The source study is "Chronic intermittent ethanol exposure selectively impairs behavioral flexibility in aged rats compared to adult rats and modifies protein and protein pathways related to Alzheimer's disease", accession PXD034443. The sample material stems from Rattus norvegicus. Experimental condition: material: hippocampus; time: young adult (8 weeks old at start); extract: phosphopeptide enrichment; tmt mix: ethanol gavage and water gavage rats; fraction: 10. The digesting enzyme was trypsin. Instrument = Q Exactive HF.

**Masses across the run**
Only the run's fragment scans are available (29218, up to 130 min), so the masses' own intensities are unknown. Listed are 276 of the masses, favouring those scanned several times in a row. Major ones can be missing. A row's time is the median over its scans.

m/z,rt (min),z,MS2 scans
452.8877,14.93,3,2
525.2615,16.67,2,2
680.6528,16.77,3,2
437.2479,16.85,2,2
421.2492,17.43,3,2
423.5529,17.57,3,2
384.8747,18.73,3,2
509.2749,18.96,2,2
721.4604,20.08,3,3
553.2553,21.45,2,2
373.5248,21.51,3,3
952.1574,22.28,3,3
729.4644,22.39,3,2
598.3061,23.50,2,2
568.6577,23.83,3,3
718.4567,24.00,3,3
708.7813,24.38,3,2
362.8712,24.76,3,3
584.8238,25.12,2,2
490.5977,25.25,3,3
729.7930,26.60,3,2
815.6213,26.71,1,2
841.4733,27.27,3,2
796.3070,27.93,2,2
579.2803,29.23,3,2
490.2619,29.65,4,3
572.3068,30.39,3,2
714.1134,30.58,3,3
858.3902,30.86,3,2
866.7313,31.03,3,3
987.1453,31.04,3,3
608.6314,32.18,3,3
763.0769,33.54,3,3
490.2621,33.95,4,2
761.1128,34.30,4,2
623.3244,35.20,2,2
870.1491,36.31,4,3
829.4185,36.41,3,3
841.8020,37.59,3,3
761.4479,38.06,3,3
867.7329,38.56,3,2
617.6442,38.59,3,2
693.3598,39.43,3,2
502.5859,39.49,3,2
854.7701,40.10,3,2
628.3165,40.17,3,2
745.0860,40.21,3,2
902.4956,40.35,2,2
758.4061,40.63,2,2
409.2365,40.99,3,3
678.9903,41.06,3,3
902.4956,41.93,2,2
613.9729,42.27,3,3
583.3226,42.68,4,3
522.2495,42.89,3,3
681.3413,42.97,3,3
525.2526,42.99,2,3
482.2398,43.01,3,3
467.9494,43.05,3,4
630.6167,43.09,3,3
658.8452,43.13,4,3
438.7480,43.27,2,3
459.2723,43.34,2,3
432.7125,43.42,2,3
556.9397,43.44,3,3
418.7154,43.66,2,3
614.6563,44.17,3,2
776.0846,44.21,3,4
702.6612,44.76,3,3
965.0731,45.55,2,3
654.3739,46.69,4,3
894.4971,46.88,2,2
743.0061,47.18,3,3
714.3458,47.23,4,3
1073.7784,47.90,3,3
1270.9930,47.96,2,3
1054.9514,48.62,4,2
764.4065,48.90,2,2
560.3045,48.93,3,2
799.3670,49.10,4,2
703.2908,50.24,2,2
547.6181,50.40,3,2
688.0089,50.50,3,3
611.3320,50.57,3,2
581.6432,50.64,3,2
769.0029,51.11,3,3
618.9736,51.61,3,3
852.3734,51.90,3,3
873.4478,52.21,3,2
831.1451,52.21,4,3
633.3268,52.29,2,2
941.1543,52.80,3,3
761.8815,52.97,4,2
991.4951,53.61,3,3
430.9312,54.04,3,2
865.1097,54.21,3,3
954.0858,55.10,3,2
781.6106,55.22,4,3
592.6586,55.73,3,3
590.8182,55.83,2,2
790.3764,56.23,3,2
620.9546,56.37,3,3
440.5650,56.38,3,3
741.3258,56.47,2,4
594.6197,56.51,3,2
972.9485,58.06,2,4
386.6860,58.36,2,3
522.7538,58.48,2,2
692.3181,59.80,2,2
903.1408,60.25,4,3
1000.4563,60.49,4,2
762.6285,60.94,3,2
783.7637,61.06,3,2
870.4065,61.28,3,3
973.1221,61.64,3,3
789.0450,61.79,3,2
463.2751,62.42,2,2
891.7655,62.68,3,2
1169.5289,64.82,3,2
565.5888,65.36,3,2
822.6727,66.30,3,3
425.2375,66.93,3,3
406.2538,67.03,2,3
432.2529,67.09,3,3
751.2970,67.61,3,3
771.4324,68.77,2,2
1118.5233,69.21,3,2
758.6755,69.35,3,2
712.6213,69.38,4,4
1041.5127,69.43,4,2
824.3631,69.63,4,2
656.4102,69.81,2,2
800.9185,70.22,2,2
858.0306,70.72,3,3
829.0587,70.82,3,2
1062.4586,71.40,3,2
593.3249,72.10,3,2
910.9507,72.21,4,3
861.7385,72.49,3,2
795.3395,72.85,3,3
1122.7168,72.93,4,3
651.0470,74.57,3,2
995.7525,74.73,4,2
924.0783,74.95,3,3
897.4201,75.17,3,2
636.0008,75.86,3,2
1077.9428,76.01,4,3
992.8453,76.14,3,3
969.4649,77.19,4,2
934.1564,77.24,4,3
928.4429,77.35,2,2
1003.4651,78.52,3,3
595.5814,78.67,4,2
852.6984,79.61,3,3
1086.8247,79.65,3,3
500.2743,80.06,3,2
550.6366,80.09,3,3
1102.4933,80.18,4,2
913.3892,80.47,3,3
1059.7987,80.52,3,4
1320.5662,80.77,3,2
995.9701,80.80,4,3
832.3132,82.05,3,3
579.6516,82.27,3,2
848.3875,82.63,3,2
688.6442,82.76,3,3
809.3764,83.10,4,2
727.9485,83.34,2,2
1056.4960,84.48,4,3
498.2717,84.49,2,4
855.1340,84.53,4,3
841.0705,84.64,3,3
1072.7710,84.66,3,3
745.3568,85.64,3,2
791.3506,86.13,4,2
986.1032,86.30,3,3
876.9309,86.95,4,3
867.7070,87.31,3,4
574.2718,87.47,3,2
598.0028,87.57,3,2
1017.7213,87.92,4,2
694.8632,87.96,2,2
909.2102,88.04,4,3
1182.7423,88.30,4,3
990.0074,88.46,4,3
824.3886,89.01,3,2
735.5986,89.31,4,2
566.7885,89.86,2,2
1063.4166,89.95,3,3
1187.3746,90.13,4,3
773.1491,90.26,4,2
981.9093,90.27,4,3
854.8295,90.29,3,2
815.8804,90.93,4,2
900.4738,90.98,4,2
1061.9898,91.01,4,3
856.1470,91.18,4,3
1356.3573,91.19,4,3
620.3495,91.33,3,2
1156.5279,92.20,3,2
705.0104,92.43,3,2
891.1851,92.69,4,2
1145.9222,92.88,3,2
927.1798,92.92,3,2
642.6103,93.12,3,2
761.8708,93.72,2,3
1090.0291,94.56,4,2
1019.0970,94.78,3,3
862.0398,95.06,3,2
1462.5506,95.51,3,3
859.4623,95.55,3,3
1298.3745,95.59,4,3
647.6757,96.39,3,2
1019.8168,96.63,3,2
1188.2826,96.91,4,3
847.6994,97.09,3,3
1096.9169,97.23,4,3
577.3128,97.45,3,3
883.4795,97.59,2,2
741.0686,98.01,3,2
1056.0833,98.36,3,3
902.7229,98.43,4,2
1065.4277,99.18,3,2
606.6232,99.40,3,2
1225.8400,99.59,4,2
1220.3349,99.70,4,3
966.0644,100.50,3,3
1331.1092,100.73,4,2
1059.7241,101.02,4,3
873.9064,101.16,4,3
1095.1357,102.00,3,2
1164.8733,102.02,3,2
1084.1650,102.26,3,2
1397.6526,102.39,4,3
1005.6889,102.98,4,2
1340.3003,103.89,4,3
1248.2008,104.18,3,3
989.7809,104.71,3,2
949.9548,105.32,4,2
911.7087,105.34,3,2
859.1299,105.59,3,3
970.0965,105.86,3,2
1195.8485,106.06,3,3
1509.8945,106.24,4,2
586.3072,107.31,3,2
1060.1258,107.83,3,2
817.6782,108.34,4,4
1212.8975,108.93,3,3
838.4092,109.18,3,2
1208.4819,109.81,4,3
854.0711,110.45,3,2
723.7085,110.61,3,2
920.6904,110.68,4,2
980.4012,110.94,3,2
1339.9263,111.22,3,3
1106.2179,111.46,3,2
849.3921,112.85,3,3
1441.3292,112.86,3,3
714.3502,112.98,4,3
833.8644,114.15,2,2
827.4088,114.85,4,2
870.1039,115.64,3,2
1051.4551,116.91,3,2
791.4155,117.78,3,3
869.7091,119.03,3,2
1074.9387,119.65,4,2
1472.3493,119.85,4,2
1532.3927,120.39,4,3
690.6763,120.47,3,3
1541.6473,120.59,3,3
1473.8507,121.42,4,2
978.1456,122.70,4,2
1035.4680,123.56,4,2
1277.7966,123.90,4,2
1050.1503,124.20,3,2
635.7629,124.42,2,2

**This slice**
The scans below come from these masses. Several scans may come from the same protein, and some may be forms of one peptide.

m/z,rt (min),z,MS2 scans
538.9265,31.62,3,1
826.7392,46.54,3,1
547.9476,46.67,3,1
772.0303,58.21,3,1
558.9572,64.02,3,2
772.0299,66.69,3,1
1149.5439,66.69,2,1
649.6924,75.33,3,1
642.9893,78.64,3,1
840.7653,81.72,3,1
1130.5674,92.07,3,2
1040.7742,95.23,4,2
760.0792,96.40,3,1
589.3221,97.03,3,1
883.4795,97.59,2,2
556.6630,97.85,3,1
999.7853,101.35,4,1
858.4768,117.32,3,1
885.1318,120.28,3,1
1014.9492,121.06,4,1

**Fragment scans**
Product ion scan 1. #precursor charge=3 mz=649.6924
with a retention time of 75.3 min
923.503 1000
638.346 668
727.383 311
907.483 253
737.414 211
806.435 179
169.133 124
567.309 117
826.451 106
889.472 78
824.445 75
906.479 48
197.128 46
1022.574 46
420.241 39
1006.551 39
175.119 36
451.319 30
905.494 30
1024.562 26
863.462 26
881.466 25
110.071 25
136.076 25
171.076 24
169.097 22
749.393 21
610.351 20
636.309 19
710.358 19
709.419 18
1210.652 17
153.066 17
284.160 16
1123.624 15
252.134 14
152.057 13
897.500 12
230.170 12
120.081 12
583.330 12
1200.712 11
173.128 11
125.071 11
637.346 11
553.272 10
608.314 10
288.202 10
Marked peaks: 175.119 is y(1); 288.202 is y(2); 583.330 is y(5); 727.383 is y(7); 826.451 is y(8); 923.503 is y(9); 1022.574 is y(10); 1123.624 is y(11); 1210.652 is y(12); 420.241 is b(1); 567.309 is b(2); 638.346 is b(3); 737.414 is b(4); 824.445 is b(5); 1024.562 is b(7); 710.358 is y(7)-NH3; 905.494 is y(9)-H2O; 906.479 is y(9)-NH3; 806.435 is b(5)-H2O; 907.483 is b(6)-H2O; 1006.551 is b(7)-H2O; 610.351 is a(3); 709.419 is a(4); 169.133 is internal VP-CO; 197.128 is internal VP; 284.160 is internal PVS; 110.071 is imm H; 120.081 is imm F
Interpretation: (tmtpro)-DFAVSTVPVSGASHLR, 99%
Source protein: Putative hydrolase DDAH2 (Ddah2, Q6MG60)

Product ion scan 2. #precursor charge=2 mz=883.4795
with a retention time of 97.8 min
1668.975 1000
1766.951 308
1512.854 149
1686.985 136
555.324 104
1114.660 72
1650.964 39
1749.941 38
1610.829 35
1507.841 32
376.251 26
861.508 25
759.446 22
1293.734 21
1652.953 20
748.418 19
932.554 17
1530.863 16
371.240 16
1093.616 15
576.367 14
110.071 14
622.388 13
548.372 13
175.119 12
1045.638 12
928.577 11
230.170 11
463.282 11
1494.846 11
Marked peaks: 175.119 is y(1); 371.240 is y(3); 555.324 is y(5); 376.251 is b(1); 463.282 is b(2); 576.367 is b(3); 548.372 is a(3)
Interpretation: (tmtpro)-ASIGNIALS(ph)PSPVR, 90%
Source protein: SH3-containing GRB2-like protein 3-interacting protein 1 (Sgip1, P0DJJ3)

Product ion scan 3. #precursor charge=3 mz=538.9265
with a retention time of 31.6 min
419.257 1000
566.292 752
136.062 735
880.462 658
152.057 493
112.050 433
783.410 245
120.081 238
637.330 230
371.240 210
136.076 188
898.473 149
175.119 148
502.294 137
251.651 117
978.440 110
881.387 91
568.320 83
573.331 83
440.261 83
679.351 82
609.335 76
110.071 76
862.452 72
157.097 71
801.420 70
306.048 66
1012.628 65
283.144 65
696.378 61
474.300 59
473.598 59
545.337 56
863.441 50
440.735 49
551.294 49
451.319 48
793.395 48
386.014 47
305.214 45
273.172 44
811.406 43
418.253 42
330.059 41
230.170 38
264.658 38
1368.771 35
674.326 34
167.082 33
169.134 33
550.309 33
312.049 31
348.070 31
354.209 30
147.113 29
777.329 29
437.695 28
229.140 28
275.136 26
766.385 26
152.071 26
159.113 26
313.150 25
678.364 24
Marked peaks: 175.119 is y(1); 371.240 is y(3); 881.387 is y(7); 978.440 is y(8); 419.257 is b(1); 566.292 is b(2); 637.330 is b(3); 440.261 is y(4)-H3PO4; 568.320 is y(5)-H3PO4; 696.378 is y(6)-H3PO4; 777.329 is y(6)-NH3; 783.410 is y(7)-H3PO4; 880.462 is y(8)-H3PO4; 440.735 is y(8)-H3PO4^2; 502.294 is b(2)-CH4SO; 573.331 is b(3)-CH4SO; 609.335 is a(3); 313.150 is internal PSQ; 305.214 is tag ion
Interpretation: (tmtpro)-NM(ox)APSQQS(ph)PVR, 99%
Source protein: RCG22366, isoform CRA_b (Abi2, A6IPC6)

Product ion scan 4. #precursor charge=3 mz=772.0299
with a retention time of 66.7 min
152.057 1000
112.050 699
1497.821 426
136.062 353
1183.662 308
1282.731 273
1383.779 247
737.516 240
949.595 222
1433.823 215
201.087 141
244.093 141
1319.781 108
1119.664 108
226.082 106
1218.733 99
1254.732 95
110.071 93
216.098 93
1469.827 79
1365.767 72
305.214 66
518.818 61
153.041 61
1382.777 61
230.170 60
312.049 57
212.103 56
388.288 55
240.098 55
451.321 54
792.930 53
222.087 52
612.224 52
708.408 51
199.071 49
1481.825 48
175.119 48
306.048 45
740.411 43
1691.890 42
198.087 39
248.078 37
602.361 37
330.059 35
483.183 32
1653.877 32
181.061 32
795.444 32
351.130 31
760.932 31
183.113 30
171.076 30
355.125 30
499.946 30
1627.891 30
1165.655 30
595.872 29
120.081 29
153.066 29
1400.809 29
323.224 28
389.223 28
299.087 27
Marked peaks: 737.516 is b(1); 949.595 is b(3); 518.818 is b(4)^2; 1183.662 is b(5); 1282.731 is b(6); 1383.779 is b(7); 1497.821 is b(8); 792.930 is b(9)^2; 201.087 is y(2)-H2O; 1119.664 is b(5)-CH4SO; 1165.655 is b(5)-H2O; 1218.733 is b(6)-CH4SO; 1319.781 is b(7)-CH4SO; 1365.767 is b(7)-H2O; 1433.823 is b(8)-CH4SO; 740.411 is b(8)-H2O^2; 1653.877 is b(10)-H3PO4; 1254.732 is a(6); 1469.827 is a(8); 305.214 is tag ion
Interpretation: (tmtpro)-K(tmtpro)PDSM(ox)VTNSS(ph)TENEA, 60%; (tmtpro)-K(tmtpro)PDSM(ox)VTNSST(ph)ENEA, 30%
The site of the modification is ambiguous.
Source protein: Cytoplasmic dynein 1 light intermediate chain 2 (Dync1li2, Q62698)

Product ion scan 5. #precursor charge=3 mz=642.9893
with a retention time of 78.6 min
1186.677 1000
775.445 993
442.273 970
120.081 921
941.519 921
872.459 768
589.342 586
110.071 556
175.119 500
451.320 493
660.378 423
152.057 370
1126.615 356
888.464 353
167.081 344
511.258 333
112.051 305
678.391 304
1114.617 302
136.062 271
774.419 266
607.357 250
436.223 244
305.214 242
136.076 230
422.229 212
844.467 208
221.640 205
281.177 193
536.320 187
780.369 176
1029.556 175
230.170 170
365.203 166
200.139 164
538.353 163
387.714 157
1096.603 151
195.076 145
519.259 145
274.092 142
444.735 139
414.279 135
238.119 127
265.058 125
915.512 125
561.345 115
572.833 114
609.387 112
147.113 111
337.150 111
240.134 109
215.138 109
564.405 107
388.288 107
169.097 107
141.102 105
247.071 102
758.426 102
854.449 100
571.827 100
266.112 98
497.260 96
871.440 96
Marked peaks: 175.119 is y(1); 536.320 is y(4); 607.357 is y(5); 678.391 is y(6); 775.445 is y(7); 442.273 is b(1); 221.640 is b(1)^2; 589.342 is b(2); 660.378 is b(3); 774.419 is b(4); 387.714 is b(4)^2; 888.464 is b(5); 444.735 is b(5)^2; 758.426 is y(7)-NH3; 844.467 is y(8)-H3PO4; 941.519 is y(9)-H3PO4; 871.440 is b(5)-NH3; 436.223 is b(5)-NH3^2; 414.279 is a(1); 561.345 is a(2); 141.102 is internal PA-CO; 169.097 is internal PA; 215.138 is internal LT; 240.134 is internal PAA; 265.058 is internal PS(ph); 110.071 is imm H; 120.081 is imm F; 305.214 is tag ion
Interpretation: (tmtpro)-HFANNPS(ph)PAALTFR, 99%
Source protein: SH3-containing GRB2-like protein 3-interacting protein 1 (Sgip1, P0DJJ3)

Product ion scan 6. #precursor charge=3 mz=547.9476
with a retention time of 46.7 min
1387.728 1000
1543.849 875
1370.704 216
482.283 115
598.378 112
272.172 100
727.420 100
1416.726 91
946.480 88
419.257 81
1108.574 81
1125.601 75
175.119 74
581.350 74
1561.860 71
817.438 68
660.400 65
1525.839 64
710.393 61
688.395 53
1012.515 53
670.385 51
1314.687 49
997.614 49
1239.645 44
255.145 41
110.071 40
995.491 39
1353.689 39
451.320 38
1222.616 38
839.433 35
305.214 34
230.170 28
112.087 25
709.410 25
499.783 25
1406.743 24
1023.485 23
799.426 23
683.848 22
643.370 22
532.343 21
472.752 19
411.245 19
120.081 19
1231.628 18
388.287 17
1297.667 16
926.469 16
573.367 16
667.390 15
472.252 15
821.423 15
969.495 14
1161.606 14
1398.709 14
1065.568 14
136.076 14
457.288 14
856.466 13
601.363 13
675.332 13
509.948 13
Marked peaks: 175.119 is y(1); 272.172 is y(2); 598.378 is y(5); 727.420 is y(6); 856.466 is y(7); 472.252 is y(8)^2; 419.257 is b(1); 532.343 is b(2); 255.145 is y(2)-NH3; 411.245 is y(3)-NH3; 482.283 is y(4)-NH3; 581.350 is y(5)-NH3; 709.410 is y(6)-H2O; 710.393 is y(6)-NH3; 839.433 is y(7)-NH3; 926.469 is y(8)-NH3; 1012.515 is y(9)-H3PO4; 1125.601 is y(10)-H3PO4; 601.363 is b(3)-H3PO4; 688.395 is b(4)-H3PO4; 817.438 is b(5)-H3PO4; 946.480 is b(6)-H3PO4; 821.423 is precursor^2; 112.087 is imm R-NH3; 305.214 is tag ion
Interpretation: (tmtpro)-NLS(ph)SEEVARPR, 99%
Source protein: SH3-containing GRB2-like protein 3-interacting protein 1 (Sgip1, P0DJJ3)

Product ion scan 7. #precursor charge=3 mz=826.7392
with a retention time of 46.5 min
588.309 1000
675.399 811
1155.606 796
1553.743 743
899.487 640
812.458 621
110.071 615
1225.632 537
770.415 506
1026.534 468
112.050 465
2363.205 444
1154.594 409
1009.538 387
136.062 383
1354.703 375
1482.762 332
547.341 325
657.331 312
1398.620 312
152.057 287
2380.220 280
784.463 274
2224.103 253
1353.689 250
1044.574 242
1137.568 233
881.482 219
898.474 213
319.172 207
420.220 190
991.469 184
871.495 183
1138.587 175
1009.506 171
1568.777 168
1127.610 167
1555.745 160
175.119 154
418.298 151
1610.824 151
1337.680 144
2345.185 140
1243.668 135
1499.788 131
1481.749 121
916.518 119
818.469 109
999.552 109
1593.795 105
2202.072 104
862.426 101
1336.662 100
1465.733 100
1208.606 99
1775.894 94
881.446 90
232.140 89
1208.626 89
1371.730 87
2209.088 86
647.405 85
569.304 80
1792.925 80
Marked peaks: 175.119 is y(1); 232.140 is y(2); 319.172 is y(3); 420.220 is y(4); 588.309 is y(6); 418.298 is b(1); 547.341 is b(2); 675.399 is b(3); 812.458 is b(4); 899.487 is b(5); 1155.606 is b(7); 1354.703 is b(9); 1482.762 is b(10); 1610.824 is b(11); 657.331 is y(7)-H3PO4; 770.415 is y(8)-H3PO4; 898.474 is y(9)-H3PO4; 1026.534 is y(10)-H3PO4; 1154.594 is y(11)-H3PO4; 1225.632 is y(12)-H3PO4; 1353.689 is y(13)-H3PO4; 1481.749 is y(14)-H3PO4; 1568.777 is y(15)-H3PO4; 881.482 is b(5)-H2O; 1009.538 is b(6)-H2O; 1138.587 is b(7)-NH3; 569.304 is b(7)-H2O^2; 1208.626 is b(8)-H2O; 1337.680 is b(9)-NH3; 1465.733 is b(10)-NH3; 1593.795 is b(11)-NH3; 1792.925 is b(13)-H3PO4; 647.405 is a(3); 784.463 is a(4); 871.495 is a(5); 1127.610 is a(7); 110.071 is imm H
Interpretation: (tmtpro)-LEQHSQQAQQQLS(ph)PATSGR, 99%
Source protein: Torsin-1A-interacting protein 1 (Tor1aip1, Q5PQX1)

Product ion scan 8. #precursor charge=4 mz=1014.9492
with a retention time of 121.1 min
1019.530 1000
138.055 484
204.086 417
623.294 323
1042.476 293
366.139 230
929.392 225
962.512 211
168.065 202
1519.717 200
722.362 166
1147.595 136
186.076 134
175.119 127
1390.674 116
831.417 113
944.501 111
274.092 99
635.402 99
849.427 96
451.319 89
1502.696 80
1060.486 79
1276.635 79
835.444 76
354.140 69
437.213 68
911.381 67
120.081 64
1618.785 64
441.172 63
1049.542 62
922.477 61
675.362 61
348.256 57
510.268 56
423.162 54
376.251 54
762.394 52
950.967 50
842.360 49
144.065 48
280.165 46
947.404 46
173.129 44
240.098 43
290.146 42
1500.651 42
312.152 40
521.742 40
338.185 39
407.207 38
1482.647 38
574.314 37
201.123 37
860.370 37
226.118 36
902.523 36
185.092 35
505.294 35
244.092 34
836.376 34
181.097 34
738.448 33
Marked peaks: 175.119 is y(1); 290.146 is y(2); 437.213 is y(3); 623.294 is y(4); 312.152 is y(4)^2; 722.362 is y(5); 835.444 is y(6); 922.477 is y(7); 1019.530 is y(8); 510.268 is y(8)^2; 1147.595 is y(9); 1276.635 is y(10); 1390.674 is y(11); 1519.717 is y(12); 1618.785 is y(13); 376.251 is b(1); 505.294 is b(2); 860.370 is b(5); 947.404 is b(6); 1060.486 is b(7); 1502.696 is y(12)-NH3; 574.314 is b(3)-H3PO4; 675.362 is b(4)-H3PO4; 762.394 is b(5)-H3PO4; 842.360 is b(5)-H2O; 849.427 is b(6)-H3PO4; 929.392 is b(6)-H2O; 962.512 is b(7)-H3PO4; 1042.476 is b(7)-H2O; 1049.542 is b(8)-H3PO4; 348.256 is a(1); 173.129 is internal SI-CO; 185.092 is internal PS; 201.123 is internal SI; 226.118 is internal QP; 244.092 is internal EN; 120.081 is imm F
Interpretation: (tmtpro)-AES(ph)TSSISSTNSLSAATT(ph)PT(ph)VENEQPSLVWFDR, 25%; (tmtpro)-AES(ph)TSSISS(ph)TNSLSAATTPT(ph)VENEQPSLVWFDR, 15%; (tmtpro)-AES(ph)TSSISSTNS(ph)LSAATTPT(ph)VENEQPSLVWFDR, 10%; (tmtpro)-AES(ph)TSSISSTNSLS(ph)AATTPT(ph)VENEQPSLVWFDR, 10%; none of these, 40%
The site of the modification is ambiguous.
Source protein: SH3-containing GRB2-like protein 3-interacting protein 1 (Sgip1, P0DJJ3), if the peptide is right

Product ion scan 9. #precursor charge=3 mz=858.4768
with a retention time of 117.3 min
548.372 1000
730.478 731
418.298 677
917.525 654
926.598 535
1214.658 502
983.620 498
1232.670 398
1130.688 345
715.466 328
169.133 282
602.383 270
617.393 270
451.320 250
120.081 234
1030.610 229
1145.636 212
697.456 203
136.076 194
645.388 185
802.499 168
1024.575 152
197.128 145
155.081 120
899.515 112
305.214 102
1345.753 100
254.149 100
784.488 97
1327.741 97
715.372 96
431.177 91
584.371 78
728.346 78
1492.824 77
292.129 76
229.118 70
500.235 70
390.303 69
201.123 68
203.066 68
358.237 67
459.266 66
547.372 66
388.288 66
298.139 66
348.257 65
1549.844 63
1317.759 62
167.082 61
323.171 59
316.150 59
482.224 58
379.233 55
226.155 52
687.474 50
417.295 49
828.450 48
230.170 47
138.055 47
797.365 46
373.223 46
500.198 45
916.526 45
Marked peaks: 451.320 is y(1); 548.372 is y(2); 715.372 is y(3); 828.450 is y(4); 1024.575 is y(6); 418.298 is b(1); 602.383 is b(3); 715.466 is b(4); 802.499 is b(5); 917.525 is b(6); 1030.610 is b(7); 1145.636 is b(8); 1232.670 is b(9); 1345.753 is b(10); 1492.824 is b(11); 1549.844 is b(12); 617.393 is y(3)-H3PO4; 730.478 is y(4)-H3PO4; 926.598 is y(6)-H3PO4; 983.620 is y(7)-H3PO4; 1130.688 is y(8)-H3PO4; 584.371 is b(3)-H2O; 697.456 is b(4)-H2O; 784.488 is b(5)-H2O; 899.515 is b(6)-H2O; 1214.658 is b(9)-H2O; 1327.741 is b(10)-H2O; 390.303 is a(1); 687.474 is a(4); 1317.759 is a(10); 155.081 is internal GP; 169.133 is internal PV-CO; 197.128 is internal PV; 201.123 is internal SI; 203.066 is internal SD; 229.118 is internal DL; 254.149 is internal GPV; 298.139 is internal ISD-H2O; 316.150 is internal ISD; 431.177 is internal SDLD; 500.235 is internal PSISD; 120.081 is imm F; 305.214 is tag ion
Interpretation: (tmtpro)-LPSISDLDSIFGPVLS(ph)PK(tmtpro), 99%
Source protein: SH3-containing GRB2-like protein 3-interacting protein 1 (Sgip1, P0DJJ3)

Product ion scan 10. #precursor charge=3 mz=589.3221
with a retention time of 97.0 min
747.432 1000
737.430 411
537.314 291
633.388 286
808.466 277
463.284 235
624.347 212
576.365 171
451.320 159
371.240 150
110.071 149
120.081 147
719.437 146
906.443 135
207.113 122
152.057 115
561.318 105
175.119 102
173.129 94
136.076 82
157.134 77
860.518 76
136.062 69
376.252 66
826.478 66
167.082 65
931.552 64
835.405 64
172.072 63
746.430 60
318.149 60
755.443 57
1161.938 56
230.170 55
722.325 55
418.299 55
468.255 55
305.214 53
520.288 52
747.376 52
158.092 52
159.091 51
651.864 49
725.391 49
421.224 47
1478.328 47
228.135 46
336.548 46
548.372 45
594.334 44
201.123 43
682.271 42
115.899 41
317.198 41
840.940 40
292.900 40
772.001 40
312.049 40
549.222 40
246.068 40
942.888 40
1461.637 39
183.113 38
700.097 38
Same neutral mass as scan 2, in a different charge state. A modification may sit on another residue here, which would move the fragments between the two sites. Shared peaks include that scan's b(1), b(2), b(3), y(1) and y(3).
Marked peaks: 175.119 is y(1); 371.240 is y(3); 318.149 is y(5)^2; 722.325 is y(6); 835.405 is y(7); 906.443 is y(8); 376.252 is b(1); 463.284 is b(2); 576.365 is b(3); 633.388 is b(4); 747.432 is b(5); 860.518 is b(6); 931.552 is b(7); 158.092 is y(1)-NH3; 537.314 is y(5)-H3PO4; 624.347 is y(6)-H3PO4; 737.430 is y(7)-H3PO4; 808.466 is y(8)-H3PO4; 548.372 is a(3); 719.437 is a(5); 172.072 is internal GN; 173.129 is internal SI-CO; 183.113 is internal SI-H2O; 201.123 is internal SI; 228.135 is internal NI; 305.214 is tag ion
Interpretation: (tmtpro)-ASIGNIALSPS(ph)PVR, 98%
Source protein: SH3-containing GRB2-like protein 3-interacting protein 1 (Sgip1, P0DJJ3)

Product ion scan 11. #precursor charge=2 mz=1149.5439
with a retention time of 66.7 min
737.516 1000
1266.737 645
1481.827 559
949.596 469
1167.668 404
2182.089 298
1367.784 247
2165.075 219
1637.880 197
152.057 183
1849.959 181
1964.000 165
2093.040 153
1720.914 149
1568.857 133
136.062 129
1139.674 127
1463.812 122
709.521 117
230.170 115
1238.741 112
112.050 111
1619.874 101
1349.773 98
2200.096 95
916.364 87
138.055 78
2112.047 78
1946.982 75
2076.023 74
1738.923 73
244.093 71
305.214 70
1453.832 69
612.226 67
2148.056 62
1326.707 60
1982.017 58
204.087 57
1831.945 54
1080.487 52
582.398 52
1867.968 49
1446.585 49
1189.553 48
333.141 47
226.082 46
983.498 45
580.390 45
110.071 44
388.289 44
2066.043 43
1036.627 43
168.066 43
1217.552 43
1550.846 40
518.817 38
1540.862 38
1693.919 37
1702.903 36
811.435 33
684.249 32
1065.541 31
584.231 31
Marked peaks: 333.141 is y(3); 737.516 is b(1); 949.596 is b(3); 1036.627 is b(4); 1167.668 is b(5); 1266.737 is b(6); 1367.784 is b(7); 1481.827 is b(8); 1568.857 is b(9); 1349.773 is b(7)-H2O; 1463.812 is b(8)-H2O; 1550.846 is b(9)-H2O; 1637.880 is b(10)-H3PO4; 1738.923 is b(11)-H3PO4; 1867.968 is b(12)-H3PO4; 1982.017 is b(13)-H3PO4; 709.521 is a(1); 1139.674 is a(5); 1238.741 is a(6); 1453.832 is a(8); 1540.862 is a(9); 226.082 is internal EN-H2O; 244.093 is internal EN; 305.214 is tag ion
Interpretation: (tmtpro)-K(tmtpro)PDSMVTNSS(ph)TENEA, 85%; (tmtpro)-K(tmtpro)PDSMVTNSST(ph)ENEA, 10%
The site of the modification is ambiguous.
Source protein: Cytoplasmic dynein 1 light intermediate chain 2 (Dync1li2, Q62698)

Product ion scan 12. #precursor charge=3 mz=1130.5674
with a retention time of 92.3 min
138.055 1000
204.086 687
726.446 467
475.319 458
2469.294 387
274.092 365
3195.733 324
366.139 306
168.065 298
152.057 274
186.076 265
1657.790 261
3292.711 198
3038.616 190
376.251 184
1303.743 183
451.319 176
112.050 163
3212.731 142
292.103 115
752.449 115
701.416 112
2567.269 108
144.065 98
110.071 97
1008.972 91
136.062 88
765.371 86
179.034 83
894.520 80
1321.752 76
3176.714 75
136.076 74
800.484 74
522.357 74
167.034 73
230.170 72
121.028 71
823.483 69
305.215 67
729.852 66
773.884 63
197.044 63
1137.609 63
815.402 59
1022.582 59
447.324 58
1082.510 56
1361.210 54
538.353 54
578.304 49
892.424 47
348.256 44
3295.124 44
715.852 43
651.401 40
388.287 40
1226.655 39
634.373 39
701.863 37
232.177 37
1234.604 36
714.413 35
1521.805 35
Marked peaks: 451.319 is y(1); 522.357 is y(2); 651.401 is y(3); 752.449 is y(4); 823.483 is y(5); 894.520 is y(6); 1022.582 is y(7); 1137.609 is y(8); 376.251 is b(1); 475.319 is b(2); 634.373 is y(3)-NH3; 726.446 is b(5)-H3PO4; 1321.752 is b(11)-H3PO4; 701.863 is b(11)-NH3^2; 348.256 is a(1); 447.324 is a(2); 305.215 is tag ion
Interpretation: (tmtpro)-AVPAT(ph)PPRTGSPLTVAT(ph)GNDQAATEAK(tmtpro), 30%; (tmtpro)-AVPAT(ph)PPRTGSPLT(ph)VATGNDQAATEAK(tmtpro), 25%; (tmtpro)-AVPATPPRTGS(ph)PLTVAT(ph)GNDQAATEAK(tmtpro), 15%; (tmtpro)-AVPATPPRTGS(ph)PLT(ph)VATGNDQAATEAK(tmtpro), 10%; none of these, 20%
The site of the modification is ambiguous.
Source protein: SH3-containing GRB2-like protein 3-interacting protein 1 (Sgip1, P0DJJ3), if the peptide is right

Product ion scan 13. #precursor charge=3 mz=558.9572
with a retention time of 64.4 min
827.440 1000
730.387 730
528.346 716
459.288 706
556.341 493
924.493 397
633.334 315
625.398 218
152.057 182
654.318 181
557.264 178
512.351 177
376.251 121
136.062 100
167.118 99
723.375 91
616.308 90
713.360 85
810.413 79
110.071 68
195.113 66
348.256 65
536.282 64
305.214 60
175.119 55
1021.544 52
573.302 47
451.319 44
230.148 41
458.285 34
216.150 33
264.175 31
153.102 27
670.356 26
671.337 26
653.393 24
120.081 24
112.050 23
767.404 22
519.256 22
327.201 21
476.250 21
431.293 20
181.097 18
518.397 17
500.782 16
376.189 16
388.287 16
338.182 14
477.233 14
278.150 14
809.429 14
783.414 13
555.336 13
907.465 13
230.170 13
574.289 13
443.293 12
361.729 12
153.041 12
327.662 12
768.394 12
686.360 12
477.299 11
Marked peaks: 175.119 is y(1); 338.182 is y(2); 536.282 is y(4); 633.334 is y(5); 730.387 is y(6); 827.440 is y(7); 924.493 is y(8); 1021.544 is y(9); 376.251 is b(1); 557.264 is b(2); 654.318 is b(3); 519.256 is y(4)-NH3; 616.308 is y(5)-NH3; 713.360 is y(6)-NH3; 809.429 is y(7)-H2O; 810.413 is y(7)-NH3; 907.465 is y(8)-NH3; 459.288 is b(2)-H3PO4; 556.341 is b(3)-H3PO4; 653.393 is b(4)-H3PO4; 348.256 is a(1); 167.118 is internal PP-CO; 195.113 is internal PP; 305.214 is tag ion
Interpretation: (tmtpro)-AT(ph)PPPPPPPTYR, 99%
Source protein: SH3-containing GRB2-like protein 3-interacting protein 1 (Sgip1, P0DJJ3)

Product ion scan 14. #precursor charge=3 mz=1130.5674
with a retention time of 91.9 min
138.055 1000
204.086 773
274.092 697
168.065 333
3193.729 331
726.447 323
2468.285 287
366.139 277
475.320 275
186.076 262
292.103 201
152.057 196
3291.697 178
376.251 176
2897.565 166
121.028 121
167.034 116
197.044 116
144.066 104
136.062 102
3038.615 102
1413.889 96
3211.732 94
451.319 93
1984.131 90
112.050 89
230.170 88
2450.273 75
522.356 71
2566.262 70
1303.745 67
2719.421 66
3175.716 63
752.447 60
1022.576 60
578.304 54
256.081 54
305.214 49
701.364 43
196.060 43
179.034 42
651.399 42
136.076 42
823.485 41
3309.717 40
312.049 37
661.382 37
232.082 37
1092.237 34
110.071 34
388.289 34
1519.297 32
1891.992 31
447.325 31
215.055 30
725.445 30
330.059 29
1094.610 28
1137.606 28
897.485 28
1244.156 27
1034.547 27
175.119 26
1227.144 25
Marked peaks: 451.319 is y(1); 522.356 is y(2); 651.399 is y(3); 752.447 is y(4); 823.485 is y(5); 1022.576 is y(7); 1137.606 is y(8); 897.485 is y(15)^2; 2566.262 is y(22); 376.251 is b(1); 475.320 is b(2); 2468.285 is y(22)-H3PO4; 726.447 is b(5)-H3PO4; 701.364 is b(11)-H3PO4^2; 447.325 is a(2); 305.214 is tag ion
Interpretation: (tmtpro)-AVPAT(ph)PPRTGS(ph)PLTVATGNDQAATEAK(tmtpro), 65%; (tmtpro)-AVPAT(ph)PPRT(ph)GSPLTVATGNDQAATEAK(tmtpro), 5%; (tmtpro)-AVPAT(ph)PPRTGSPLTVAT(ph)GNDQAATEAK(tmtpro), 5%; none of these, 25%
The site of the modification is ambiguous.
Source protein: SH3-containing GRB2-like protein 3-interacting protein 1 (Sgip1, P0DJJ3), if the peptide is right

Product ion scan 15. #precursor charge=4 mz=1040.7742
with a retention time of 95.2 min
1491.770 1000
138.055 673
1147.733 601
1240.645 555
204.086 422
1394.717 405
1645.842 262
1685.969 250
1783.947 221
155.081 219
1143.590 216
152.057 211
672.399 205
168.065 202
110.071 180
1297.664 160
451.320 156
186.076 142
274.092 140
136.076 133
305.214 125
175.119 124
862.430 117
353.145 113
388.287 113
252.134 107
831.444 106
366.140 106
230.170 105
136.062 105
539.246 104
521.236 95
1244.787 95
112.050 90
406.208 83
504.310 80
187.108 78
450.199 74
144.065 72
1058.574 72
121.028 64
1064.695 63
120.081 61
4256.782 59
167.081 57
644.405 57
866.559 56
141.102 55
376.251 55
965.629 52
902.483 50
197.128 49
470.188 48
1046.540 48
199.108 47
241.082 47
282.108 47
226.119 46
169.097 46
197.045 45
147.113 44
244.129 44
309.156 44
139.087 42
Marked peaks: 175.119 is y(1); 831.444 is y(9); 902.483 is y(10); 1046.540 is y(12); 1143.590 is y(13); 1240.645 is y(14); 1297.664 is y(15); 1394.717 is y(16); 1491.770 is y(17); 1645.842 is y(19); 866.559 is b(2); 965.629 is b(3); 1064.695 is b(4); 1783.947 is b(11); 1147.733 is b(5)-H3PO4; 1244.787 is b(6)-H3PO4; 1685.969 is b(11)-H3PO4; 141.102 is internal PA-CO; 155.081 is internal PG; 169.097 is internal PA; 226.119 is internal APG; 252.134 is internal PGP; 309.156 is internal GPPG; 406.208 is internal PGPPG; 539.246 is internal PPAASD; 305.214 is tag ion
Interpretation: (tmtpro)-EK(tmtpro)VVT(ph)PPAASDIPADS(ph)PAPGPPGPPGSAGPPGPPGPR, 80%; (tmtpro)-EK(tmtpro)VVTPPAAS(ph)DIPADS(ph)PAPGPPGPPGSAGPPGPPGPR, 5%
The site of the modification is ambiguous.
Source protein: SH3-containing GRB2-like protein 3-interacting protein 1 (Sgip1, P0DJJ3)

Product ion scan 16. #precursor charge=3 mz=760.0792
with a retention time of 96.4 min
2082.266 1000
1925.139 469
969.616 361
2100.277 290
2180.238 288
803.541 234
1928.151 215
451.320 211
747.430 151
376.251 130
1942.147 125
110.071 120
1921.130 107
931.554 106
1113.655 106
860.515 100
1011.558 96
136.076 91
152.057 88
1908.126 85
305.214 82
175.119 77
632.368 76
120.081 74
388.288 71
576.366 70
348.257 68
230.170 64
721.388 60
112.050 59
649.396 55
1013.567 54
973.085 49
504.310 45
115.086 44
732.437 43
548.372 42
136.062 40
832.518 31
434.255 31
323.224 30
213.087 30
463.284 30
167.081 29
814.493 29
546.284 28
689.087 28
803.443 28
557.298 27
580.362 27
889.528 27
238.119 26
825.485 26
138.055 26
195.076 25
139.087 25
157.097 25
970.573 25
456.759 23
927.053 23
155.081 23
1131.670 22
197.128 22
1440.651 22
Against scan 10, the neutral mass is about 512.27 Da heavier. Shared peaks include scan 10's b(1), b(2), b(3), b(5), b(6) and b(7).
Marked peaks: 451.320 is y(1); 803.541 is y(4); 376.251 is b(1); 463.284 is b(2); 576.366 is b(3); 747.430 is b(5); 860.515 is b(6); 931.554 is b(7); 969.616 is y(6)-H3PO4; 1113.655 is b(9)-H3PO4; 348.257 is a(1); 548.372 is a(3); 832.518 is a(6); 305.214 is tag ion
Interpretation: (tmtpro)-ASIGNIALS(ph)PS(ph)PVRK(tmtpro), 99%
Source protein: SH3-containing GRB2-like protein 3-interacting protein 1 (Sgip1, P0DJJ3)

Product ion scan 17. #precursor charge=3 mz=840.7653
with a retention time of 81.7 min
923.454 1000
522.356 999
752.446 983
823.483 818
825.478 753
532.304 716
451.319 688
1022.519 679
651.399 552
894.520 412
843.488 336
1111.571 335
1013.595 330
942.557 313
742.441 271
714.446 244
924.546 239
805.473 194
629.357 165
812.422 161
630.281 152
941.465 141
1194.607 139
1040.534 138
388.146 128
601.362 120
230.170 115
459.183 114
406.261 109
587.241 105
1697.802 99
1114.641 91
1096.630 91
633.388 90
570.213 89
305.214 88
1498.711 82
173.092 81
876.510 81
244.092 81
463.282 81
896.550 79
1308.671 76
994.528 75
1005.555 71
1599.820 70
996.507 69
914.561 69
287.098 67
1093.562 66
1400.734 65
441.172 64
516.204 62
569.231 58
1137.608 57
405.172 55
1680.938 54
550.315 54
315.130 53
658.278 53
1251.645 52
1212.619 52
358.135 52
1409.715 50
Marked peaks: 451.319 is y(1); 522.356 is y(2); 651.399 is y(3); 752.446 is y(4); 823.483 is y(5); 894.520 is y(6); 1137.608 is y(8); 1251.645 is y(9); 1308.671 is y(10); 1409.715 is y(11); 406.261 is b(1); 463.282 is b(2); 630.281 is b(3); 941.465 is b(6); 1040.534 is b(7); 1111.571 is b(8); 1212.619 is b(9); 1498.711 is b(12); 1697.802 is b(14); 633.388 is y(3)-H2O; 805.473 is y(5)-H2O; 876.510 is y(6)-H2O; 1005.555 is y(7)-NH3; 532.304 is b(3)-H3PO4; 629.357 is b(4)-H3PO4; 742.441 is b(5)-H3PO4; 843.488 is b(6)-H3PO4; 923.454 is b(6)-H2O; 942.557 is b(7)-H3PO4; 1022.519 is b(7)-H2O; 1013.595 is b(8)-H3PO4; 1093.562 is b(8)-H2O; 1114.641 is b(9)-H3PO4; 1194.607 is b(9)-H2O; 1400.734 is b(12)-H3PO4; 1599.820 is b(14)-H3PO4; 173.092 is internal AT; 244.092 is internal DQ; 287.098 is internal GND; 315.130 is internal DQA; 358.135 is internal NDQ; 388.146 is internal TGND; 305.214 is tag ion
Interpretation: (tmtpro)-TGS(ph)PLTVATGNDQAATEAK(tmtpro), 99%
Source protein: SH3-containing GRB2-like protein 3-interacting protein 1 (Sgip1, P0DJJ3)

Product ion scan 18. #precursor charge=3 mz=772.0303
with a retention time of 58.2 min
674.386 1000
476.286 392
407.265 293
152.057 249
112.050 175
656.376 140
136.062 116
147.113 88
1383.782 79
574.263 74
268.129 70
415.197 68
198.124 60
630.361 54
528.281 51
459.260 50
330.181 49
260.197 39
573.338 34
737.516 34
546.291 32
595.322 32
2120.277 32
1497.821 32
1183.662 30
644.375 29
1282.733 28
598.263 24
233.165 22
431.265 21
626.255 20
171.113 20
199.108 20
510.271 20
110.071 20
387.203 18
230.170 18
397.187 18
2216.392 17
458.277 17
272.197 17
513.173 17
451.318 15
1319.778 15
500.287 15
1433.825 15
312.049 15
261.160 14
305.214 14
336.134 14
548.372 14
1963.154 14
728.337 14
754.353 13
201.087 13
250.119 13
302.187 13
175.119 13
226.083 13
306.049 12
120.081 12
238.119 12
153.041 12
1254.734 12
Marked peaks: 737.516 is b(1); 1183.662 is b(5); 1282.733 is b(6); 1383.782 is b(7); 1497.821 is b(8); 201.087 is y(2)-H2O; 1319.778 is b(7)-CH4SO; 1433.825 is b(8)-CH4SO; 1254.734 is a(6); 305.214 is tag ion
Interpretation: (tmtpro)-K(tmtpro)PDSM(ox)VTNS(ph)STENEA, 40%; (tmtpro)-K(tmtpro)PDSM(ox)VTNSS(ph)TENEA, 35%; (tmtpro)-K(tmtpro)PDSM(ox)VTNSST(ph)ENEA, 15%
The site of the modification is ambiguous.
Source protein: Cytoplasmic dynein 1 light intermediate chain 2 (Dync1li2, Q62698)

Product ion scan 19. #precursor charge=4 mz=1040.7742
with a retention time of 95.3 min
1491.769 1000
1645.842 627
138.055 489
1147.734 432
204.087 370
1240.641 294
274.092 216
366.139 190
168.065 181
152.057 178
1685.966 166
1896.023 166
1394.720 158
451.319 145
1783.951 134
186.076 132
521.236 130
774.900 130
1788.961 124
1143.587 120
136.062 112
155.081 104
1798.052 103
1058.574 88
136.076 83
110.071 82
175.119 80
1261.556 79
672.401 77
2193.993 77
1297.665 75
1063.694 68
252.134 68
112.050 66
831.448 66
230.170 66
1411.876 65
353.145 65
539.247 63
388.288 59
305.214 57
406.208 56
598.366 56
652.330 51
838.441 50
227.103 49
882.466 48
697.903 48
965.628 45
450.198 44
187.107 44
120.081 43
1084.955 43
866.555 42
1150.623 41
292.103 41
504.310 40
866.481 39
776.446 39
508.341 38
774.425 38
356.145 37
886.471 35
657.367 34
Marked peaks: 175.119 is y(1); 774.425 is y(8); 831.448 is y(9); 1143.587 is y(13); 1240.641 is y(14); 1297.665 is y(15); 1394.720 is y(16); 1491.769 is y(17); 774.900 is y(18)^2; 1645.842 is y(19); 866.555 is b(2); 965.628 is b(3); 1783.951 is b(11); 1147.734 is b(5)-H3PO4; 1685.966 is b(11)-H3PO4; 155.081 is internal PG; 252.134 is internal PGP; 406.208 is internal PGPPG; 539.247 is internal PPAASD; 305.214 is tag ion
Interpretation: (tmtpro)-EK(tmtpro)VVT(ph)PPAASDIPADS(ph)PAPGPPGPPGSAGPPGPPGPR, 80%; (tmtpro)-EK(tmtpro)VVTPPAAS(ph)DIPADS(ph)PAPGPPGPPGSAGPPGPPGPR, 5%
The site of the modification is ambiguous.
Source protein: SH3-containing GRB2-like protein 3-interacting protein 1 (Sgip1, P0DJJ3)

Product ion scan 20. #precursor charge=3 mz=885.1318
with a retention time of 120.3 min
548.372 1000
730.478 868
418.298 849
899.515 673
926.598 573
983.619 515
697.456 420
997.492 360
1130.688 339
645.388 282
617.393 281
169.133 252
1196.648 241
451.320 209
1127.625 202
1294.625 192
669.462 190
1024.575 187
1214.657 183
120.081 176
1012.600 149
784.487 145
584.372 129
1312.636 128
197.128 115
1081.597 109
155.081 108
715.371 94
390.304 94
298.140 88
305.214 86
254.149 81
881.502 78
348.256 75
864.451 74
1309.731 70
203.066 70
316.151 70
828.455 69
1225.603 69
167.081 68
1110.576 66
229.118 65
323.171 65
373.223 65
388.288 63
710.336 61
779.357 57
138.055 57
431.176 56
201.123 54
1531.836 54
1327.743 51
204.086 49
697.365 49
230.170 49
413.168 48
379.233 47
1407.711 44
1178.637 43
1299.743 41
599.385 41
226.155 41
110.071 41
Relative to scan 9, the neutral mass is about 79.97 Da heavier. Shared peaks include that scan's b(1), y(1), y(2), y(3), y(4) and y(6). Shifted by that mass: that scan's b(6) to 997.492, b(7) to 1110.576, b(8) to 1225.603, b(9) to 1312.636.
Marked peaks: 451.320 is y(1); 548.372 is y(2); 715.371 is y(3); 828.455 is y(4); 1024.575 is y(6); 1081.597 is y(7); 418.298 is b(1); 997.492 is b(6); 1110.576 is b(7); 1225.603 is b(8); 1312.636 is b(9); 617.393 is y(3)-H3PO4; 697.365 is y(3)-H2O; 730.478 is y(4)-H3PO4; 926.598 is y(6)-H3PO4; 983.619 is y(7)-H3PO4; 1130.688 is y(8)-H3PO4; 584.372 is b(3)-H3PO4; 697.456 is b(4)-H3PO4; 784.487 is b(5)-H3PO4; 864.451 is b(5)-H2O; 899.515 is b(6)-H3PO4; 1012.600 is b(7)-H3PO4; 1127.625 is b(8)-H3PO4; 1214.657 is b(9)-H3PO4; 1294.625 is b(9)-H2O; 1327.743 is b(10)-H3PO4; 1407.711 is b(10)-H2O; 1531.836 is b(12)-H3PO4; 390.304 is a(1); 155.081 is internal GP; 169.133 is internal PV-CO; 197.128 is internal PV; 201.123 is internal IS; 203.066 is internal SD; 229.118 is internal DL; 254.149 is internal GPV; 298.140 is internal ISD-H2O; 316.151 is internal ISD; 431.176 is internal SDLD; 120.081 is imm F; 305.214 is tag ion
Interpretation: (tmtpro)-LPS(ph)ISDLDSIFGPVLS(ph)PK(tmtpro), 95%
Source protein: SH3-containing GRB2-like protein 3-interacting protein 1 (Sgip1, P0DJJ3)

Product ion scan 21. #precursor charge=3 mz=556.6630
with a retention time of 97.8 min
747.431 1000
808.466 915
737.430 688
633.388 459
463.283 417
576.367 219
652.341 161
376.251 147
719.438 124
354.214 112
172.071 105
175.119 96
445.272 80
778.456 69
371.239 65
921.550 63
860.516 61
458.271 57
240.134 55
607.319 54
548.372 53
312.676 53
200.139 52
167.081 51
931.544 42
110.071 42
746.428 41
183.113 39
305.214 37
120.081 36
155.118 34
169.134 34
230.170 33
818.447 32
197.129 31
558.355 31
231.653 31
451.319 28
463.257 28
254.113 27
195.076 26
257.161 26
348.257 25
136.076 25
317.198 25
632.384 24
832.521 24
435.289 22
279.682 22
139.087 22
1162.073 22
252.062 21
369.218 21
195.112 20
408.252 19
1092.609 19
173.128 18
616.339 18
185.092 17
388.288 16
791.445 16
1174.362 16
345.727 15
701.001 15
Against scan 2, this peptide measures about 97.98 Da lighter. Shared peaks include that scan's b(1), b(2), b(3), y(1) and y(3).
Marked peaks: 175.119 is y(1); 371.239 is y(3); 458.271 is y(4); 312.676 is y(6)^2; 737.430 is y(7); 369.218 is y(7)^2; 808.466 is y(8); 921.550 is y(9); 1092.609 is y(11); 376.251 is b(1); 463.283 is b(2); 576.367 is b(3); 633.388 is b(4); 747.431 is b(5); 860.516 is b(6); 931.544 is b(7); 257.161 is y(2)-NH3; 354.214 is y(3)-NH3; 607.319 is y(6)-NH3; 791.445 is y(8)-NH3; 445.272 is b(2)-H2O; 558.355 is b(3)-H2O; 348.257 is a(1); 435.289 is a(2); 548.372 is a(3); 719.438 is a(5); 832.521 is a(6); 139.087 is internal S(-h2o)P-CO; 155.118 is internal LS(-h2o)-CO; 167.081 is internal S(-h2o)P; 169.134 is internal PV-CO; 172.071 is internal GN; 183.113 is internal LS(-h2o); 185.092 is internal PS; 197.129 is internal PV; 254.113 is internal S(-h2o)PS; 305.214 is tag ion
Interpretation: (tmtpro)-ASIGNIALS(-h2o)PSPVR, 85%; none of these, 15%
Source protein: SH3-containing GRB2-like protein 3-interacting protein 1 (Sgip1, P0DJJ3)

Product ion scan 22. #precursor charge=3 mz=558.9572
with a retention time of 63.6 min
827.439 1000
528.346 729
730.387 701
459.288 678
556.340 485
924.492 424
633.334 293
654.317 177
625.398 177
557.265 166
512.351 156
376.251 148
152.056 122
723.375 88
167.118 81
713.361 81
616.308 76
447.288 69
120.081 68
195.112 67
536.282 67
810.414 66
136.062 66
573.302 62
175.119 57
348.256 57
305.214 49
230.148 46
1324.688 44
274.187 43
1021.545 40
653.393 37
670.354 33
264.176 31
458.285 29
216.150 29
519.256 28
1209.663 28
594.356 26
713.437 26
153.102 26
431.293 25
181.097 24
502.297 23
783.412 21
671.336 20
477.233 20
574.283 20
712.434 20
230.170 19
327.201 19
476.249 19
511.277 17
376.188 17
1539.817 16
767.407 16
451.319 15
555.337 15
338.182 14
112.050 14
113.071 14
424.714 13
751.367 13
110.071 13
Same precursor as scan 13. The peaks in common include that scan's y(1), y(2), y(4), y(5), y(6), y(7), y(8) and y(9).
Marked peaks: 175.119 is y(1); 338.182 is y(2); 536.282 is y(4); 633.334 is y(5); 730.387 is y(6); 827.439 is y(7); 924.492 is y(8); 1021.545 is y(9); 511.277 is y(9)^2; 376.251 is b(1); 557.265 is b(2); 654.317 is b(3); 751.367 is b(4); 519.256 is y(4)-NH3; 616.308 is y(5)-NH3; 713.361 is y(6)-NH3; 810.414 is y(7)-NH3; 459.288 is b(2)-H3PO4; 556.340 is b(3)-H3PO4; 653.393 is b(4)-H3PO4; 348.256 is a(1); 723.375 is a(4); 167.118 is internal PP-CO; 195.112 is internal PP; 305.214 is tag ion
Interpretation: (tmtpro)-AT(ph)PPPPPPPTYR, 99%
Source protein: SH3-containing GRB2-like protein 3-interacting protein 1 (Sgip1, P0DJJ3)

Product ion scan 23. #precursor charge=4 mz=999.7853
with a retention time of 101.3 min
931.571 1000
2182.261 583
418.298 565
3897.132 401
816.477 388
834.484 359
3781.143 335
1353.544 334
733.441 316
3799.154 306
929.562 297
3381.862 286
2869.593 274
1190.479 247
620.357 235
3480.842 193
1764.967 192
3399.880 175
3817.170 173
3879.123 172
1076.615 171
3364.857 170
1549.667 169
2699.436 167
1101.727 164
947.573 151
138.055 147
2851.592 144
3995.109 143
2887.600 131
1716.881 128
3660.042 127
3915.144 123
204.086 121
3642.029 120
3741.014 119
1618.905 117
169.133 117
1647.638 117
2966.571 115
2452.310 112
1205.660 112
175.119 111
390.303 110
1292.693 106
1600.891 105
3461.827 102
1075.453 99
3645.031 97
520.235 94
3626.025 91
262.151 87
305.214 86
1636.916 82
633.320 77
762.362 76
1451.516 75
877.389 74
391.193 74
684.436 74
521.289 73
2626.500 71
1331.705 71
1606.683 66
Marked peaks: 175.119 is y(1); 931.571 is y(9); 1716.881 is y(16); 418.298 is b(1); 1101.727 is b(5); 1618.905 is y(16)-H3PO4; 3480.842 is y(31)-H3PO4; 2182.261 is b(16)-H3PO4; 2626.500 is b(20)-H3PO4; 390.303 is a(1); 684.436 is internal PPGK(tmtpro); 305.214 is tag ion
Interpretation: (tmtpro)-LPPGK(tmtpro)PGVGDVSRPFS(ph)PPIHSSS(ph)PPPIAPLAR, 35%; (tmtpro)-LPPGK(tmtpro)PGVGDVSRPFS(ph)PPIHS(ph)SSPPPIAPLAR, 15%; (tmtpro)-LPPGK(tmtpro)PGVGDVSRPFS(ph)PPIHSS(ph)SPPPIAPLAR, 10%; none of these, 40%
The site of the modification is ambiguous.
Source protein: SH3-containing GRB2-like protein 3-interacting protein 1 (Sgip1, P0DJJ3), if the peptide is right

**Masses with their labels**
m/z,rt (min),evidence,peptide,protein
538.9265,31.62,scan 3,(tmtpro)-NM(ox)APSQQS(ph)PVR,Abi2
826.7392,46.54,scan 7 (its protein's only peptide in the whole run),(tmtpro)-LEQHSQQAQQQLS(ph)PATSGR,Tor1aip1 (rests on one peptide)
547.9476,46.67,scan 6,(tmtpro)-NLS(ph)SEEVARPR,Sgip1
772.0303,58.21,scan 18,(tmtpro)-K(tmtpro)PDSM(ox)VTNS(ph)STENEA (site uncertain),Dync1li2
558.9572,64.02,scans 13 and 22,(tmtpro)-AT(ph)PPPPPPPTYR,Sgip1
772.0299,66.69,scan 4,(tmtpro)-K(tmtpro)PDSM(ox)VTNSS(ph)TENEA (site uncertain),Dync1li2
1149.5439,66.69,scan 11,(tmtpro)-K(tmtpro)PDSMVTNSS(ph)TENEA (site uncertain),Dync1li2
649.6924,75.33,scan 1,(tmtpro)-DFAVSTVPVSGASHLR,Ddah2
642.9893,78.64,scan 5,(tmtpro)-HFANNPS(ph)PAALTFR,Sgip1
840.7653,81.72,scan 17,(tmtpro)-TGS(ph)PLTVATGNDQAATEAK(tmtpro),Sgip1
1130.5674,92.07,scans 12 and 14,(tmtpro)-AVPAT(ph)PPRTGS(ph)PLTVATGNDQAATEAK(tmtpro) (uncertain),"Sgip1, if the peptide is right"
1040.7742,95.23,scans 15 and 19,(tmtpro)-EK(tmtpro)VVT(ph)PPAASDIPADS(ph)PAPGPPGPPGSAGPPGPPGPR (site uncertain),Sgip1
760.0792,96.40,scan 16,(tmtpro)-ASIGNIALS(ph)PS(ph)PVRK(tmtpro),Sgip1
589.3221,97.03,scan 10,(tmtpro)-ASIGNIALSPS(ph)PVR,Sgip1
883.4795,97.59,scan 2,(tmtpro)-ASIGNIALS(ph)PSPVR,Sgip1
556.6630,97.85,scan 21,(tmtpro)-ASIGNIALS(-h2o)PSPVR,Sgip1
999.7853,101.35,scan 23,(tmtpro)-LPPGK(tmtpro)PGVGDVSRPFS(ph)PPIHSSS(ph)PPPIAPLAR (only a guess),"Sgip1, if the peptide is right"
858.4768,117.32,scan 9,(tmtpro)-LPSISDLDSIFGPVLS(ph)PK(tmtpro),Sgip1
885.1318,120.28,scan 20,(tmtpro)-LPS(ph)ISDLDSIFGPVLS(ph)PK(tmtpro),Sgip1
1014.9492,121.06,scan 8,(tmtpro)-AES(ph)TSSISSTNSLSAATT(ph)PT(ph)VENEQPSLVWFDR (only a guess),"Sgip1, if the peptide is right"

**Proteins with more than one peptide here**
- Scans 2, 5, 6, 9, 10, 13, 15, 16, 17, 19, 20, 21 and 22: 8 peptides of SH3-containing GRB2-like protein 3-interacting protein 1 (Sgip1, P0DJJ3). These scans cover residues 141-155, 167-177, 263-281, 285-302, 331-367, 408-419 and 600-613 of its 827 residues. Scans 8, 12, 14 and 23 may belong here too.